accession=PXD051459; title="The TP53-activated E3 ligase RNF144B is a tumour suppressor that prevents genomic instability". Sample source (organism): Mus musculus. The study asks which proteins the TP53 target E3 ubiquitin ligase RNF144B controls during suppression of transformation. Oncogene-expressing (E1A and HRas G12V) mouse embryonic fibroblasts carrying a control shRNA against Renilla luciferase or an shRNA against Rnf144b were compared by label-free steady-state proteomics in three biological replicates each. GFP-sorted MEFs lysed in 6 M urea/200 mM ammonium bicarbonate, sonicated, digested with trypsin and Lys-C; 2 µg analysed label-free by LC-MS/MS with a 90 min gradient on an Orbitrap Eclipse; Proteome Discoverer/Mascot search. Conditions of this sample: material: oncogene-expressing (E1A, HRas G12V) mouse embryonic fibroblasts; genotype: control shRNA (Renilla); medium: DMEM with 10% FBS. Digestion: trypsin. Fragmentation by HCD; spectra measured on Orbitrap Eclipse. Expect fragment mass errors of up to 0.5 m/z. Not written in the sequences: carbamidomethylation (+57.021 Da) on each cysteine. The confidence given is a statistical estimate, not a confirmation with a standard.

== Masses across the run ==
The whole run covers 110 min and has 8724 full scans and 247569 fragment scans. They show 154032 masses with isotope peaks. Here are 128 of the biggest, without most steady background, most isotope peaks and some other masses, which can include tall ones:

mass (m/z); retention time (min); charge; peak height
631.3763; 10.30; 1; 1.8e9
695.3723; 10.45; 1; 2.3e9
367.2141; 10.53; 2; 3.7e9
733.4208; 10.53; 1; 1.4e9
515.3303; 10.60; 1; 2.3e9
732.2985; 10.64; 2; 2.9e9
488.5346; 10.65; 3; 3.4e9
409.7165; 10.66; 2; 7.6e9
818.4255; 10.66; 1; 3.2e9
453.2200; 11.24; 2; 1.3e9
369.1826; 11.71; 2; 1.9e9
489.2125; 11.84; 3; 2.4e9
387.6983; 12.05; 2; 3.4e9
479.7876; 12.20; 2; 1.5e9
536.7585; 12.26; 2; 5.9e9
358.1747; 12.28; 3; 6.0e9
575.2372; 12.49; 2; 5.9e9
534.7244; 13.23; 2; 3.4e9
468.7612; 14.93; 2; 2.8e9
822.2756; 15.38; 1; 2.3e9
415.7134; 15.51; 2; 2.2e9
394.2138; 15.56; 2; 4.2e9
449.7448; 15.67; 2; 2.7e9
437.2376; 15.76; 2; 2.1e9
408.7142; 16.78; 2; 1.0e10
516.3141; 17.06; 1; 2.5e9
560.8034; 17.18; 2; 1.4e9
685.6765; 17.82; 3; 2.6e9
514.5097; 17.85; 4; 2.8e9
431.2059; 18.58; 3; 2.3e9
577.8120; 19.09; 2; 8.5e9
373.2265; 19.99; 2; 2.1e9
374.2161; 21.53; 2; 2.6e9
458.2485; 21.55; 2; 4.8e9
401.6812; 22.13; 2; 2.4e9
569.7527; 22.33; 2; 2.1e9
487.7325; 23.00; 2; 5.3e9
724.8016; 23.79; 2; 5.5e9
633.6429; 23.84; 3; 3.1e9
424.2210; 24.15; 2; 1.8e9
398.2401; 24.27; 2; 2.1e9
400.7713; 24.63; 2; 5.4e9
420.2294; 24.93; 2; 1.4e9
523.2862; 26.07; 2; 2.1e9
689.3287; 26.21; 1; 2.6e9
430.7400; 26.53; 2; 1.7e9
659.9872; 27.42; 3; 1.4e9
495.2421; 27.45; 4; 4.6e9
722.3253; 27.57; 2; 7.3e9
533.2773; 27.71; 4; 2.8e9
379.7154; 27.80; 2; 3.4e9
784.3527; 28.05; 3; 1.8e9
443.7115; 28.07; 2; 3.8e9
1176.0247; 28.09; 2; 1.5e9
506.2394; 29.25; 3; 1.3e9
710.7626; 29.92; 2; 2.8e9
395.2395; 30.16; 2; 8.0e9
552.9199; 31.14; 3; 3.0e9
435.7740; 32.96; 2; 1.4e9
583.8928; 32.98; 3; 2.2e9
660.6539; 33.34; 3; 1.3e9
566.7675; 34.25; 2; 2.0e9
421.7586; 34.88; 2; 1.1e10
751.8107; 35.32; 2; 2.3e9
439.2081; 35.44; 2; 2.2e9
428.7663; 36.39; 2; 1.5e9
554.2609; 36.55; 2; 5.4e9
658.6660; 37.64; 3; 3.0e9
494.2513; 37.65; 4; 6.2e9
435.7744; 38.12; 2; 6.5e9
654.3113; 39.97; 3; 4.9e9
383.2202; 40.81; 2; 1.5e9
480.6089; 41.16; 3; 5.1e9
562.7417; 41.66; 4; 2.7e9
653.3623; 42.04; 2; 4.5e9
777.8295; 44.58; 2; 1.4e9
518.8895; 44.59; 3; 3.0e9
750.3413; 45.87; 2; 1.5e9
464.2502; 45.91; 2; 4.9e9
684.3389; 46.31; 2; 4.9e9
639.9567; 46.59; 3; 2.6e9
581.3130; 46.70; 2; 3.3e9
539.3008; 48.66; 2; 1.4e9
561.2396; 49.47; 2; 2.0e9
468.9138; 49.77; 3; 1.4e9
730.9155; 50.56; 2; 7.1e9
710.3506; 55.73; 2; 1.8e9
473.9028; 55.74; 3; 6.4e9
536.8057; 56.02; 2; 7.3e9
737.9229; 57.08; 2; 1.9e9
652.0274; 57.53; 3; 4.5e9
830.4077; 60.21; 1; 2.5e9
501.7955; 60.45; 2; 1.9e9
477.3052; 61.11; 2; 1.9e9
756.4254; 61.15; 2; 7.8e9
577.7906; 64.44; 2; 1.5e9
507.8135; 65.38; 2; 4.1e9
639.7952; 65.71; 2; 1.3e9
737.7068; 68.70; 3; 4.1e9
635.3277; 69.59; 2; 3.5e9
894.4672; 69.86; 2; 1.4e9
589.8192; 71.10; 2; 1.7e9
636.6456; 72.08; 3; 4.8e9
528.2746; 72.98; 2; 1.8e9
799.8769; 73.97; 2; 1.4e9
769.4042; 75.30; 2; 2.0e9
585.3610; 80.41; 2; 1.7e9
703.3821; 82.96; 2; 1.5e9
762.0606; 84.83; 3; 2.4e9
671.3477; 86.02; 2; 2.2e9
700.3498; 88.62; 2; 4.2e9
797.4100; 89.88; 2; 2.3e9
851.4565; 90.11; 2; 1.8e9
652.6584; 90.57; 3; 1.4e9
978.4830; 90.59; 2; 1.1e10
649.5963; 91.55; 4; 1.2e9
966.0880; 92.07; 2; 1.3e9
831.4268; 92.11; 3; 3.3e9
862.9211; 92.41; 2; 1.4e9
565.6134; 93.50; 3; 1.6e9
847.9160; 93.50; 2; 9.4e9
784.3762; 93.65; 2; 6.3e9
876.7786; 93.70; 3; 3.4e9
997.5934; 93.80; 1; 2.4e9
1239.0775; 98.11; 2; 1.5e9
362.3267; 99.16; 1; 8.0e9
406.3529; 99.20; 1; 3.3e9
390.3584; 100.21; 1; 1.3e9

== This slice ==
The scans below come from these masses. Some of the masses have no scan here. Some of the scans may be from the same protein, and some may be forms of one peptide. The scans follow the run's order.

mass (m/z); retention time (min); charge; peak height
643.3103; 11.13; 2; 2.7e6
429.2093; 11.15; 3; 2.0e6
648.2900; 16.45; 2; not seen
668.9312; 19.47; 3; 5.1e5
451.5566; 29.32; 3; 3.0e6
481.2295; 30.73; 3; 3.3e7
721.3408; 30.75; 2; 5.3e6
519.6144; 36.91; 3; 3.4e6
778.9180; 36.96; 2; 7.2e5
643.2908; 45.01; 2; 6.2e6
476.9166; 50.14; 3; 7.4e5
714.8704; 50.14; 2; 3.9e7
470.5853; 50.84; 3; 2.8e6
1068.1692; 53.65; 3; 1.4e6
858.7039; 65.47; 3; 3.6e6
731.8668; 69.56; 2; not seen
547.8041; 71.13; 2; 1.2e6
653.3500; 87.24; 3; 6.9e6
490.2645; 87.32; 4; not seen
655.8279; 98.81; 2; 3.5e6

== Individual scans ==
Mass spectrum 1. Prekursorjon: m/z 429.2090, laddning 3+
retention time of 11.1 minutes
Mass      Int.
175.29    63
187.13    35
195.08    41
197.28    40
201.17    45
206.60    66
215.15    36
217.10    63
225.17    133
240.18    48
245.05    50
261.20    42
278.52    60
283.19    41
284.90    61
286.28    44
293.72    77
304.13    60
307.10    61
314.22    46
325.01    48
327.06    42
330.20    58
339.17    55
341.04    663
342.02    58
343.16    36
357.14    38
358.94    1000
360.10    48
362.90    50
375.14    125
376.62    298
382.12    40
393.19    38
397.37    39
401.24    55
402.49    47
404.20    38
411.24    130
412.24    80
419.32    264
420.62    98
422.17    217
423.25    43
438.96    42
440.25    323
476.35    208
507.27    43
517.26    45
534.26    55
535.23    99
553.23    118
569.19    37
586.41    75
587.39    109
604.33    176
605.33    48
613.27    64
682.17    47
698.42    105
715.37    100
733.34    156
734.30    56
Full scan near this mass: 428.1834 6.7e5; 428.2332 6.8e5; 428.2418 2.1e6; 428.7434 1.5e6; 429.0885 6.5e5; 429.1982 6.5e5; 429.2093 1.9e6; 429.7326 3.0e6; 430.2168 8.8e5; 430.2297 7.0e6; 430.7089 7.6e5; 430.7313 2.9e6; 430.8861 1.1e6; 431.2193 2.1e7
What each peak is: 175.29 (y1) | 225.17 (b2) | 304.13 (y2) | 339.17 (b3) | 375.14 (y3) | 422.17 (b4-H2O) | 423.25 (b4-H2O+i) | 440.25 (b4) | 476.35 (y4) | 535.23 (b5-H2O) | 553.23 (b5) | 604.33 (y5) | 605.33 (y5+i) | 715.37 (y6-H2O) | 733.34 (y6) | 734.30 (y6+i)
Hits:
  HSNTLEQTAER | 99%
Source protein: TSC22 domain family protein 2 (Tsc22d2, E9Q7M2)

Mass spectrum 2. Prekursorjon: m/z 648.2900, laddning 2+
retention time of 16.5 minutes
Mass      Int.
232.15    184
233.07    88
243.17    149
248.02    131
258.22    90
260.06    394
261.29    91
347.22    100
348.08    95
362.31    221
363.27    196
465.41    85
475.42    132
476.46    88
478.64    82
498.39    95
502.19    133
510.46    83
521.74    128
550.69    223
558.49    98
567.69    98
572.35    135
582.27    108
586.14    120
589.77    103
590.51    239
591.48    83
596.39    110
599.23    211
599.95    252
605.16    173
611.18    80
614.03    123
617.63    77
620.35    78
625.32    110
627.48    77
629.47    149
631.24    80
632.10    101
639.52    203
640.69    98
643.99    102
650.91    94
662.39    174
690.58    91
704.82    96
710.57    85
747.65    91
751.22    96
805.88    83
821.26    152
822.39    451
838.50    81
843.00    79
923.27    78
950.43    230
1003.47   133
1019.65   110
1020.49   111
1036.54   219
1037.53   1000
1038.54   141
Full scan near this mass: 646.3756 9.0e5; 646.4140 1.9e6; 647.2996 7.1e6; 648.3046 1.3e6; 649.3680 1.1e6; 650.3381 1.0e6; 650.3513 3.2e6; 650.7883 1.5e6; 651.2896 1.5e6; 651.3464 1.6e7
What each peak is: 232.15 (a2) | 260.06 (b2) | 347.22 (b3) | 362.31 (y3) | 475.42 (y4 or b4) | 590.51 (y5) | 591.48 (y5+i) | 639.52 (precursor-H2O²⁺) | 821.26 (b7 or y7) | 1036.54 (y9)
Hits:
  VCSQCADINTK | 99%
Source protein: RNA-binding protein Ro60 (RO60, O08848)

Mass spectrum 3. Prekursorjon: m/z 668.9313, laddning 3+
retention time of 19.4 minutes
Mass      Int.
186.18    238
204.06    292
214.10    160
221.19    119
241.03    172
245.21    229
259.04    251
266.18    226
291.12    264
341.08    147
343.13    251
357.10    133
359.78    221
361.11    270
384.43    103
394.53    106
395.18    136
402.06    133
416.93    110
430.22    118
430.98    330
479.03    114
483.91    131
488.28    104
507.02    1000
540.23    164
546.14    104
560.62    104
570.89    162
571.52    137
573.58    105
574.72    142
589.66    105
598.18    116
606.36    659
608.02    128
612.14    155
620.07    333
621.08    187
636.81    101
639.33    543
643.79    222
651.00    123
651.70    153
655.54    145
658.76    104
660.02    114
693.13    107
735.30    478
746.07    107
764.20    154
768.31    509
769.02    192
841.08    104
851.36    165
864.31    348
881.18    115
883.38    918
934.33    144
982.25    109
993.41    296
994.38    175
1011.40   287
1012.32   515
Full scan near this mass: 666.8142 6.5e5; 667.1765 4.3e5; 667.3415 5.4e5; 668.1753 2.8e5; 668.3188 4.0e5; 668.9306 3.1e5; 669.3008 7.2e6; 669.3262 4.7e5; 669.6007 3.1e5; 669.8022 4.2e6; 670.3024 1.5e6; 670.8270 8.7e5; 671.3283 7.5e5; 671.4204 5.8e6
What each peak is: 204.06 (y2) | 266.18 (b2) | 291.12 (y3) | 395.18 (b3) | 507.02 (y5 or b8²⁺) | 571.52 (b9²⁺) | 606.36 (y6) | 639.33 (b5) | 735.30 (y7) | 768.31 (b6) | 864.31 (y8) | 883.38 (b7) | 934.33 (y16²⁺) | 993.41 (y9) | 994.38 (y9+i) | 1012.32 (b8)
Hits:
  HQEDEEDEEEEVSESGK | 99%
Source protein: Pre-mRNA-splicing factor ATP-dependent RNA helicase DHX16 (Dhx16, Q921Y1)

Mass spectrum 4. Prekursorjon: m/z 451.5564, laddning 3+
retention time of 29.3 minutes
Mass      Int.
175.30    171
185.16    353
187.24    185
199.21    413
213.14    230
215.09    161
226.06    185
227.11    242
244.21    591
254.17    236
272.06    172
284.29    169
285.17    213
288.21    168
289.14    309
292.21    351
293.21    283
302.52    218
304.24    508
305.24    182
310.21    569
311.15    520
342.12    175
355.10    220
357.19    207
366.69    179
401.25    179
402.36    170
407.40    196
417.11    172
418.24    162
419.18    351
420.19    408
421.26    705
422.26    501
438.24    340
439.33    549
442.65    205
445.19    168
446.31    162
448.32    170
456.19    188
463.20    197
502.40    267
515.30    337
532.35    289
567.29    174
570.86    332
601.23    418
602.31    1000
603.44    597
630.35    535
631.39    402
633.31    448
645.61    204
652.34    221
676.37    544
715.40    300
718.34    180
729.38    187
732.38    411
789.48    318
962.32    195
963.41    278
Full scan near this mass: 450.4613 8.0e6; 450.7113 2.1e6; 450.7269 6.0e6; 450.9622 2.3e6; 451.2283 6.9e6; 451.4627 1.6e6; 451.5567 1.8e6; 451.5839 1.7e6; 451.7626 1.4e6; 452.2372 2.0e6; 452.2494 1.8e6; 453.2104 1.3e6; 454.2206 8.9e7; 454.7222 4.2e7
What each peak is: 175.30 (y1 or b3²⁺) | 304.24 (y2) | 366.69 (y6²⁺) | 401.25 (y3-H2O) | 419.18 (y3) | 532.35 (y4) | 732.38 (y6)
Hits:
  NHPSGQTVIDER | 90%
  DPTGHLSLQDNR | 5%
The evidence is split between these peptides.

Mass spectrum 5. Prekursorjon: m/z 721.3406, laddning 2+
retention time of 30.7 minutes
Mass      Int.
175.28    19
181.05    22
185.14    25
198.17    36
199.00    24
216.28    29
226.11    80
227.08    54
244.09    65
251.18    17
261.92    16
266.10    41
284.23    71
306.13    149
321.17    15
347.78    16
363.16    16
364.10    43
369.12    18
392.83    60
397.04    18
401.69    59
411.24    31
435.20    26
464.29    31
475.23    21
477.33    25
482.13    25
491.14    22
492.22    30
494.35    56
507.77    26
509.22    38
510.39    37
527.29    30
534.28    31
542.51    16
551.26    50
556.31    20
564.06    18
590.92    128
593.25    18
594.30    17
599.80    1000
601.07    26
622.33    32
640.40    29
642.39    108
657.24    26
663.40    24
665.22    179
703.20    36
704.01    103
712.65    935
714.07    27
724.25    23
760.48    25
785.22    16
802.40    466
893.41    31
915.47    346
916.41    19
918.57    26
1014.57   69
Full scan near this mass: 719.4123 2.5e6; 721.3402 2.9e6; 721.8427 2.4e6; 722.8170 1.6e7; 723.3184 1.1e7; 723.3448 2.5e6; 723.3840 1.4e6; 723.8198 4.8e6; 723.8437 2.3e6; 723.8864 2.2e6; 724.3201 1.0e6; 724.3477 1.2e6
What each peak is: 226.11 (b2-H2O) | 244.09 (b2) | 306.13 (y2) | 401.69 (y6²⁺) | 411.24 (b4-NH3) | 435.20 (y3) | 507.77 (y8²⁺) | 509.22 (b5-H2O) | 527.29 (b5) | 551.26 (y9²⁺) | 590.92 (y10-H2O²⁺) | 599.80 (y10²⁺) | 622.33 (b6-H2O) | 640.40 (b6) | 665.22 (y5) | 712.65 (precursor-H2O²⁺) | 802.40 (y6) | 915.47 (y7) | 916.41 (y7+i) | 1014.57 (y8)
Hits:
  QDPSVLHTEEMR | 99%
Source protein: Hsc70-interacting protein (St13, Q99L47)

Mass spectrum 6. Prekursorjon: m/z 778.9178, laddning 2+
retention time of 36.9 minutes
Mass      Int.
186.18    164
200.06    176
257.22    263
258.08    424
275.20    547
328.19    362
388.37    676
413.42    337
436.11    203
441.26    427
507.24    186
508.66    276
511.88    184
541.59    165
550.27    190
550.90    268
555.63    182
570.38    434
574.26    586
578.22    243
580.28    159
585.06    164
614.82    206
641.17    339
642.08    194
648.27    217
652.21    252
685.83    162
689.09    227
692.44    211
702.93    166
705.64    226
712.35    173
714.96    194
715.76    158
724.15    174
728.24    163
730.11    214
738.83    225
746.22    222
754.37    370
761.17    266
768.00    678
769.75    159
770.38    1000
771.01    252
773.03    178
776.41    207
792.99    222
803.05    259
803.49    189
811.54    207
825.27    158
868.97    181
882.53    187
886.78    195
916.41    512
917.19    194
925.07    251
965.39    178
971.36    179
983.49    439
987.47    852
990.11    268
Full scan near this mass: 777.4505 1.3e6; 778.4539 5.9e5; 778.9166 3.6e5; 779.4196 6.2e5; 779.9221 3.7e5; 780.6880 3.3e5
What each peak is: 186.18 (b2) | 257.22 (b3) | 258.08 (y2-NH3) | 275.20 (y2) | 328.19 (b4) | 388.37 (y3) | 441.26 (b5) | 570.38 (b6) | 574.26 (y5) | 714.96 (y14²⁺) | 754.37 (b8) | 770.38 (precursor-H2O²⁺) | 803.49 (y7) | 916.41 (y8) | 965.39 (b10-H2O) | 983.49 (b10) | 987.47 (y9)
Hits:
  KGAAIEALNDGELQK | 99%
Source protein: Hsc70-interacting protein (St13, Q99L47)

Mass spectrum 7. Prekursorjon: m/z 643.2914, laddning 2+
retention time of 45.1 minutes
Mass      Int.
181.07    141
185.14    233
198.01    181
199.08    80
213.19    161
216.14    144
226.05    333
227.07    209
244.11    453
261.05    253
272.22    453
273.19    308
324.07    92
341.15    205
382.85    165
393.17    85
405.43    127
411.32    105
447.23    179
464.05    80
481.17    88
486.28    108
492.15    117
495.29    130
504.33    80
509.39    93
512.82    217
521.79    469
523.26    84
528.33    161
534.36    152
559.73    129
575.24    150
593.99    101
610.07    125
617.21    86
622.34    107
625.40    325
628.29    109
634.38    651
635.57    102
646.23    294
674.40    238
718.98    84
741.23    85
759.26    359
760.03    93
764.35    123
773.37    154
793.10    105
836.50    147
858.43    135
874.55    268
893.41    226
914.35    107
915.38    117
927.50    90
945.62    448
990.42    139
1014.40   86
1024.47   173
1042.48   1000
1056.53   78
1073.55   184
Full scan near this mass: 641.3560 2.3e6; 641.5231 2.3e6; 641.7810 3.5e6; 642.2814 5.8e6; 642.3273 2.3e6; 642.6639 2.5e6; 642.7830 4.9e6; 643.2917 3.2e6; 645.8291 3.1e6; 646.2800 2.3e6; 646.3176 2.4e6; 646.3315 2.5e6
Relative to scan 5, this peptide measures about 156.10 Da lighter. The peaks in common include that scan's b2. Shifted by that mass, divided by the ion's charge: scan 5's y6 to 646.23 (y5 here), y7 to 759.26 (y6 here), y8 to 858.43 (y7 here), y10²⁺ to 521.79 (y9²⁺ here).
What each peak is: 216.14 (a2) | 226.05 (b2-H2O) | 244.11 (b2) | 261.05 (y2-H2O) | 324.07 (b3-NH3) | 341.15 (b3) | 504.33 (b9²⁺) | 521.79 (y9²⁺) | 622.34 (b6-H2O) | 634.38 (precursor-H2O²⁺) | 646.23 (y5) | 759.26 (y6) | 858.43 (y7) | 945.62 (y8) | 990.42 (b9-NH3) | 1024.47 (y9-H2O) | 1042.48 (y9)
Hits:
  QDPSVLHTEEM | 99%
Source protein: Hsc70-interacting protein (St13, Q99L47)

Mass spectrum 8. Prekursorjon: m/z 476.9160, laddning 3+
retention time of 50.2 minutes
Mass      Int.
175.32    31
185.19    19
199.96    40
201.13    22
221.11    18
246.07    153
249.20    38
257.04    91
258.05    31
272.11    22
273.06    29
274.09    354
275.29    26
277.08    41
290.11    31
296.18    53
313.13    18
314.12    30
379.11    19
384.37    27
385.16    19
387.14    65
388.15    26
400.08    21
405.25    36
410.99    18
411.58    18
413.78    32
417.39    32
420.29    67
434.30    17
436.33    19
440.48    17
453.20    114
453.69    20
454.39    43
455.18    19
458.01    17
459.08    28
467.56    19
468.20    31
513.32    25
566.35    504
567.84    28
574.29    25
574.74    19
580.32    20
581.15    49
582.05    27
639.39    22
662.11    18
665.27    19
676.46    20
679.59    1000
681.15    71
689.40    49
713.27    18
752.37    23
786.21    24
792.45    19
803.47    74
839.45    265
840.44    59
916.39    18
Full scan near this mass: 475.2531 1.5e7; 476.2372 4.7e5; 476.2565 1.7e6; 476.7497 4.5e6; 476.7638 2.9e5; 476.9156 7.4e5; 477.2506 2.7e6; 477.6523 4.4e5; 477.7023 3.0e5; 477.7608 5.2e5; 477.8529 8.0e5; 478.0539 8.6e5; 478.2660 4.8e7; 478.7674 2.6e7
What each peak is: 257.04 (y2-H2O or b6²⁺) | 513.32 (b6) | 574.29 (y5) | 689.40 (y6) | 803.47 (y7)
Hits:
  GAAIEALNDGELQK | 90%
Source protein: Hsc70-interacting protein (St13, Q99L47)

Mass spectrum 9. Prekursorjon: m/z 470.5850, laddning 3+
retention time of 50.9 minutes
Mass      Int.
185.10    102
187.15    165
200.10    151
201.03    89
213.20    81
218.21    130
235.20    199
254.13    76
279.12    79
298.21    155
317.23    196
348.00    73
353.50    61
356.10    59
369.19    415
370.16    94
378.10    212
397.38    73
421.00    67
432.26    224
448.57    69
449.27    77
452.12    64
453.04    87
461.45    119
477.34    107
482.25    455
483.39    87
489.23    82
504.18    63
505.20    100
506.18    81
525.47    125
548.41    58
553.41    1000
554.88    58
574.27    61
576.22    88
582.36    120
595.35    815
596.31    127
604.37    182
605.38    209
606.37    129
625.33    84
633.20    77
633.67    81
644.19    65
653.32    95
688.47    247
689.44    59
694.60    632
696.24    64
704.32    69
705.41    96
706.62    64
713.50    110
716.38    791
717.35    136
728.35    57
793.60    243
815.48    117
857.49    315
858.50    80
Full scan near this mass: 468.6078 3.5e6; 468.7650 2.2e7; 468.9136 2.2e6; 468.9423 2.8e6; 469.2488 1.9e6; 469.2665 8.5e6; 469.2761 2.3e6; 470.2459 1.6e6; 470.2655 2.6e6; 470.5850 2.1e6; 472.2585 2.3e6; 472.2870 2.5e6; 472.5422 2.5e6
What each peak is: 185.10 (b3²⁺) | 218.21 (y2) | 254.13 (b2) | 298.21 (y5²⁺) | 317.23 (y3) | 348.00 (y6²⁺) | 369.19 (b3) | 370.16 (b3+i) | 432.26 (y4) | 482.25 (b4) | 483.39 (b4+i) | 553.41 (b5) | 595.35 (y5) | 596.31 (y5+i) | 694.60 (y6) | 716.38 (b6) | 717.35 (b6+i) | 815.48 (b7) | 857.49 (y7) | 858.50 (y7+i)
Hits:
  RPDIAYVYDVAK | 99%
Source protein: Serine/threonine-protein kinase Nek7 (Nek7, Q9ES74)

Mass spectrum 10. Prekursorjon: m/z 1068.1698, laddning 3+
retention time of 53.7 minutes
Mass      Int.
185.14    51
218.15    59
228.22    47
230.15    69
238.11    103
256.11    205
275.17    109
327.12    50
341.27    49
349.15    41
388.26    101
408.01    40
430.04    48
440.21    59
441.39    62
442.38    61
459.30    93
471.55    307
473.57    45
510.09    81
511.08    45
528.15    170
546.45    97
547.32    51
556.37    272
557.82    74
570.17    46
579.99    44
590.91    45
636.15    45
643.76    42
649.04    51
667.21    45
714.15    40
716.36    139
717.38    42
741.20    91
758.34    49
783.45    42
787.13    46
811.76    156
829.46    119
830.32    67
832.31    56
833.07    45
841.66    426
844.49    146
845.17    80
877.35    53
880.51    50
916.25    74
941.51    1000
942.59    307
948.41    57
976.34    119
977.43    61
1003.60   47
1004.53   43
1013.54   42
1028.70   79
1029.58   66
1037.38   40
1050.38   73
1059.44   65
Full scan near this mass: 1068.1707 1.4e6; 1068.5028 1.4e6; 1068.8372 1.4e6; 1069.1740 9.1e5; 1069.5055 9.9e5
What each peak is: 218.15 (y2) | 275.17 (y3) | 388.26 (y4) | 459.30 (y5) | 471.55 (y10²⁺) | 556.37 (y6) | 716.36 (y7) | 717.38 (y7+i) | 829.46 (b9) | 830.32 (b9+i) | 841.66 (y20²⁺) | 844.49 (y9) | 941.51 (y10) | 942.59 (y10+i) | 1003.60 (b11) | 1013.54 (y24²⁺)
Hits:
  SAATQSPSVSSSSSGAEPSALGGGGGSPGACPALGAK | 99%
Source protein: Reticulon-3 (Rtn3, Q9ES97)

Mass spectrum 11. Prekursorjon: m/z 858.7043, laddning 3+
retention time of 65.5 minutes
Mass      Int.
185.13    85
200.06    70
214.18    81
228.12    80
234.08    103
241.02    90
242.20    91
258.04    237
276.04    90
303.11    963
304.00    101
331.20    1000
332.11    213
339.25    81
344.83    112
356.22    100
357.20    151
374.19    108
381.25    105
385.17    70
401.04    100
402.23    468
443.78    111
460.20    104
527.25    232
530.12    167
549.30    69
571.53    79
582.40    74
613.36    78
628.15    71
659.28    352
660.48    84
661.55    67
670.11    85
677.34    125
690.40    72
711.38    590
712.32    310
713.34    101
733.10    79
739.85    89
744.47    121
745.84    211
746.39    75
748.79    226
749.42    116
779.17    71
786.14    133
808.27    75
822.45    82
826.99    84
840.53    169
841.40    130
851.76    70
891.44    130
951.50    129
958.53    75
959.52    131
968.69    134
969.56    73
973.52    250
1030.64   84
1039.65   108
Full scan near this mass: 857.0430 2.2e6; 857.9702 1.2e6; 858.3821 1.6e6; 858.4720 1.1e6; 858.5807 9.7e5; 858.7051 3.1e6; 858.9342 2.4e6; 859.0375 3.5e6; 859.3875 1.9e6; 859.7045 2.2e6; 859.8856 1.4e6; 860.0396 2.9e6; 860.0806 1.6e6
What each peak is: 234.08 (y2) | 303.11 (b2) | 331.20 (y3) | 356.22 (y7²⁺) | 374.19 (a3) | 402.23 (b3) | 527.25 (y5) | 530.12 (b4) | 659.28 (b5) | 660.48 (b5+i) | 711.38 (y7) | 712.32 (y7+i) | 739.85 (b13²⁺ or y15-H2O²⁺) | 746.39 (b6) | 748.79 (y15²⁺) | 822.45 (y8-H2O) | 840.53 (y8) | 951.50 (y9-NH3) | 958.53 (y19²⁺) | 968.69 (y9) | 969.56 (y9+i) | 1039.65 (y10)
Hits:
  [+42.0106]-MEVQESGCDPSESGAQEPSPVPSK | 99%
Source protein: Replication factor C subunit 2 (Rfc2, Q9WUK4)

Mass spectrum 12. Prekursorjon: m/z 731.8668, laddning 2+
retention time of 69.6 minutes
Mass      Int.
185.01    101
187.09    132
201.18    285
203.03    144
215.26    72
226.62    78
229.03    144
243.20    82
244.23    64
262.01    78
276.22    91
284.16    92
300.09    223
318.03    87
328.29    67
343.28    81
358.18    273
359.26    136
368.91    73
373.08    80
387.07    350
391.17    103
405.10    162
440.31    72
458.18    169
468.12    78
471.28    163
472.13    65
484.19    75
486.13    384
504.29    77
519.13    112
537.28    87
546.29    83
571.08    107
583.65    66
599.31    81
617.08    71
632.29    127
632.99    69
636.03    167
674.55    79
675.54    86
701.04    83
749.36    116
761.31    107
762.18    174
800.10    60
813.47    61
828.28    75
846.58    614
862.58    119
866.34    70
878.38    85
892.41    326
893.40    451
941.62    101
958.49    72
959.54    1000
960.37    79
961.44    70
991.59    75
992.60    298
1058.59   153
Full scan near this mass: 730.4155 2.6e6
What each peak is: 185.01 (b2-H2O) | 203.03 (b2) | 276.22 (y2) | 300.09 (b3-H2O) | 318.03 (b3) | 387.07 (b4-H2O) | 391.17 (y3) | 405.10 (b4) | 486.13 (b5-H2O) | 504.29 (b5) | 519.13 (y4) | 599.31 (b6-H2O) | 632.29 (y5) | 674.55 (y12²⁺) | 813.47 (b8-H2O) | 846.58 (y7) | 959.54 (y8) | 960.37 (y8+i) | 1058.59 (y9)
Hits:
  DSDSVILTLQDEK | 99%
Source protein: Rab9 effector protein with kelch motifs (Rabepk, Q8VCH5)

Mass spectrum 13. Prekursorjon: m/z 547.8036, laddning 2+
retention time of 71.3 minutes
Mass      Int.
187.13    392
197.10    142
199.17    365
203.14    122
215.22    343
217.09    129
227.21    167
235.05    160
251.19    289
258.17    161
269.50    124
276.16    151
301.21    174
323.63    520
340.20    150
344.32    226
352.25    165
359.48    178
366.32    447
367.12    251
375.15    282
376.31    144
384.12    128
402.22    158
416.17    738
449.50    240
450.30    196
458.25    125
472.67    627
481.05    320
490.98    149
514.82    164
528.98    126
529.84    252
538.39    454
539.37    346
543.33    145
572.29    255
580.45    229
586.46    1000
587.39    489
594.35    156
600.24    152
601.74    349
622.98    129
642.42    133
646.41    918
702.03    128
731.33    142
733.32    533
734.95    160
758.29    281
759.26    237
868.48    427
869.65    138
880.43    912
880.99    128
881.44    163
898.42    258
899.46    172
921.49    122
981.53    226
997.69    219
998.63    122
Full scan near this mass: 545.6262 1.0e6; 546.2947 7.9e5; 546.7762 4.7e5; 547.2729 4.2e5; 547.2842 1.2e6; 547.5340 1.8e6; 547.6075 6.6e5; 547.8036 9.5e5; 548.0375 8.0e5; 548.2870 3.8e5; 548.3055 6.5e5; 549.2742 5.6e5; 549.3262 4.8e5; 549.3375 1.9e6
What each peak is: 187.13 (a2) | 197.10 (b2-H2O) | 215.22 (b2) | 323.63 (y5²⁺) | 344.32 (b3-H2O) | 402.22 (y3) | 538.39 (precursor-H2O²⁺) | 646.41 (y5) | 733.32 (y6) | 880.43 (y7) | 981.53 (y8)
Hits:
  LTFSPFQVR | 75%
  another sequence or form | 25%
Source protein: Alpha-mannosidase 2C1 (Man2c1, Q91W89), if the peptide is right

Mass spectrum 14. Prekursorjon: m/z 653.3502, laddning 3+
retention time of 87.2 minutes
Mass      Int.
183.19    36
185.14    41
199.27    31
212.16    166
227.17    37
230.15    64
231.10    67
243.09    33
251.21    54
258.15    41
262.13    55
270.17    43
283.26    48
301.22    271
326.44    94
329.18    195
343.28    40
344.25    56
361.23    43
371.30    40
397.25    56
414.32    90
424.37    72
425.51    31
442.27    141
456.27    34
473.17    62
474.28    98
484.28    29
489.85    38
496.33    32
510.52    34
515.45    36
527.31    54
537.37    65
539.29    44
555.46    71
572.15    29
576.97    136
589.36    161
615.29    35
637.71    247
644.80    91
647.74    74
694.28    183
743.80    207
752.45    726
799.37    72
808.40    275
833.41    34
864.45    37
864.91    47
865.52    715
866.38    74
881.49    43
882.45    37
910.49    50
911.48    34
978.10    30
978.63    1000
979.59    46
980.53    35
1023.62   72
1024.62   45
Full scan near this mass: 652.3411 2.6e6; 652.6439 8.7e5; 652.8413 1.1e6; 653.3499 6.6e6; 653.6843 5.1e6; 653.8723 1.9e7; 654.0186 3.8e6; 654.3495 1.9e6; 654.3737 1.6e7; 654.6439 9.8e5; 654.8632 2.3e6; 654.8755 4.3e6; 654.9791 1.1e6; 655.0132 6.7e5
What each peak is: 231.10 (b2) | 344.25 (b3) | 473.17 (b4) | 515.45 (y4) | 572.15 (b5) | 576.97 (y14³⁺) | 589.36 (b10²⁺) | 637.71 (y10²⁺) | 644.80 (b11-H2O²⁺) | 694.28 (y11²⁺) | 743.80 (y12²⁺) | 808.40 (y13²⁺) | 864.45 (y14²⁺) | 910.49 (y7) | 911.48 (y7+i) | 1023.62 (y8) | 1024.62 (y8+i)
Hits:
  DDLEVIHLIEEHQLVR | 99%
Source protein: RNA-binding protein Ro60 (RO60, O08848)

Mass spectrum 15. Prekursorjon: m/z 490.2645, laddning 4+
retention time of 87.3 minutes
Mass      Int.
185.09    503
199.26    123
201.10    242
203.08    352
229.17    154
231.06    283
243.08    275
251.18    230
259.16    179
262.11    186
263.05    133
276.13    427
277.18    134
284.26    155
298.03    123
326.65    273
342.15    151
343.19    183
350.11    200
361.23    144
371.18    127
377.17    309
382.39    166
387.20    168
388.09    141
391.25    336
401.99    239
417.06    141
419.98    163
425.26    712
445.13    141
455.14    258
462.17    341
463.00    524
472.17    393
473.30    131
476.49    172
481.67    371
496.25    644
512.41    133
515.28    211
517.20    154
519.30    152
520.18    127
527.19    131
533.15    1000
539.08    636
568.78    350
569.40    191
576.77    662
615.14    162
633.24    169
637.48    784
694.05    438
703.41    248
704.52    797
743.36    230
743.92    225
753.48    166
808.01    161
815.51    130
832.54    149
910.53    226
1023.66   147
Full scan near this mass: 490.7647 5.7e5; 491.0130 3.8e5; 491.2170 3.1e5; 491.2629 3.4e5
The same neutral mass as scan 14, in a different charge state and at about the same time. Recurring here: that scan's y4, y7, y8, y10²⁺, y11²⁺, y12²⁺, y13²⁺ and y14³⁺.
What each peak is: 203.08 (a2) | 231.06 (b2) | 342.15 (y8³⁺) | 387.20 (y3) | 391.25 (y6²⁺) | 425.26 (y10³⁺) | 455.14 (b4-H2O) | 463.00 (y11³⁺) | 496.25 (y12³⁺) | 512.41 (y8²⁺) | 515.28 (y4) | 539.08 (y13³⁺) | 568.78 (y9²⁺) | 576.77 (y14³⁺) | 637.48 (y10²⁺) | 694.05 (y11²⁺) | 743.36 (y12²⁺) | 808.01 (y13²⁺) | 910.53 (y7) | 1023.66 (y8)
Hits:
  DDLEVIHLIEEHQLVR | 99%
Source protein: RNA-binding protein Ro60 (RO60, O08848)

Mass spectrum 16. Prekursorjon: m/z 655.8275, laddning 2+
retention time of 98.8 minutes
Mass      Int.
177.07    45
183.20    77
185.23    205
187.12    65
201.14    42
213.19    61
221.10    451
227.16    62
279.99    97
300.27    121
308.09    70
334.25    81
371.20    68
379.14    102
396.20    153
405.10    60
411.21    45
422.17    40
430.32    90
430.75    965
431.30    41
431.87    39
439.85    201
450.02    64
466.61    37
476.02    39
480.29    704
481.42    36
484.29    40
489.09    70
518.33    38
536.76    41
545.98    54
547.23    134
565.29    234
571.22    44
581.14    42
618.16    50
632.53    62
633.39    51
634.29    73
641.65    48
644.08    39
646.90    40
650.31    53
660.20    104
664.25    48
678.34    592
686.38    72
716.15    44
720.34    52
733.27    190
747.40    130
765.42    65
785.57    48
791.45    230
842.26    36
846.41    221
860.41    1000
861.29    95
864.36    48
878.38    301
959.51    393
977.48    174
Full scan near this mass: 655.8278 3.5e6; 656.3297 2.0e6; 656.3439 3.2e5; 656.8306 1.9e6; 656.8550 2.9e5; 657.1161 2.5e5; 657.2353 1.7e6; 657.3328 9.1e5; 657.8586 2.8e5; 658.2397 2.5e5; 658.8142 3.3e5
What each peak is: 221.10 (y2) | 279.99 (a2) | 308.09 (b2) | 334.25 (y3) | 379.14 (b3) | 422.17 (a4) | 547.23 (b5-H2O) | 565.29 (b5) | 646.90 (precursor-H2O²⁺) | 650.31 (a6) | 660.20 (b6-H2O) | 678.34 (b6) | 791.45 (b7) | 860.41 (b8-H2O) | 861.29 (b8-H2O+i) | 878.38 (b8) | 959.51 (b9-H2O) | 977.48 (b9)
Hits:
  CFAADIISVLAM | 99%
Source protein: 26S proteasome non-ATPase regulatory subunit 2 (Psmd2, Q8VDM4)

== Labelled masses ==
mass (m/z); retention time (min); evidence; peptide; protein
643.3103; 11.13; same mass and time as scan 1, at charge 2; HSNTLEQTAER; Tsc22d2
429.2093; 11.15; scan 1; HSNTLEQTAER; Tsc22d2
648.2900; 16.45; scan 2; VCSQCADINTK; RO60
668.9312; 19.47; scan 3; HQEDEEDEEEEVSESGK; Dhx16
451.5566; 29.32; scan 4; NHPSGQTVIDER; -
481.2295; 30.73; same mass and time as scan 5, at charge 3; QDPSVLHTEEMR; St13
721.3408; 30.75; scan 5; QDPSVLHTEEMR; St13
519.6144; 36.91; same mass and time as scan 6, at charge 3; KGAAIEALNDGELQK; St13
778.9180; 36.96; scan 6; KGAAIEALNDGELQK; St13
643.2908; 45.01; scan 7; QDPSVLHTEEM; St13
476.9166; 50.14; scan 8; GAAIEALNDGELQK; St13
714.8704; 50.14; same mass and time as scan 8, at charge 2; GAAIEALNDGELQK; St13
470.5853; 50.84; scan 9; RPDIAYVYDVAK; Nek7
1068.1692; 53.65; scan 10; SAATQSPSVSSSSSGAEPSALGGGGGSPGACPALGAK; Rtn3
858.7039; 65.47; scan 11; [+42.0106]-MEVQESGCDPSESGAQEPSPVPSK; Rfc2
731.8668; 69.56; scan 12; DSDSVILTLQDEK; Rabepk
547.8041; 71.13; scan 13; LTFSPFQVR (uncertain); Man2c1, if the peptide is right
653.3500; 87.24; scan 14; DDLEVIHLIEEHQLVR; RO60
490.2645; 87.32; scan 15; DDLEVIHLIEEHQLVR; RO60
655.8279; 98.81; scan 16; CFAADIISVLAM; Psmd2

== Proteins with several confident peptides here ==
- Scans 2, 14 and 15: 2 peptides of RNA-binding protein Ro60 (RO60, O08848). These scans cover residues 98-108 and 240-255 of its 538 residues.
- Scans 5, 6, 7 and 8: 4 peptides of Hsc70-interacting protein (St13, Q99L47). These scans cover residues 18-29 and 117-131 of its 371 residues.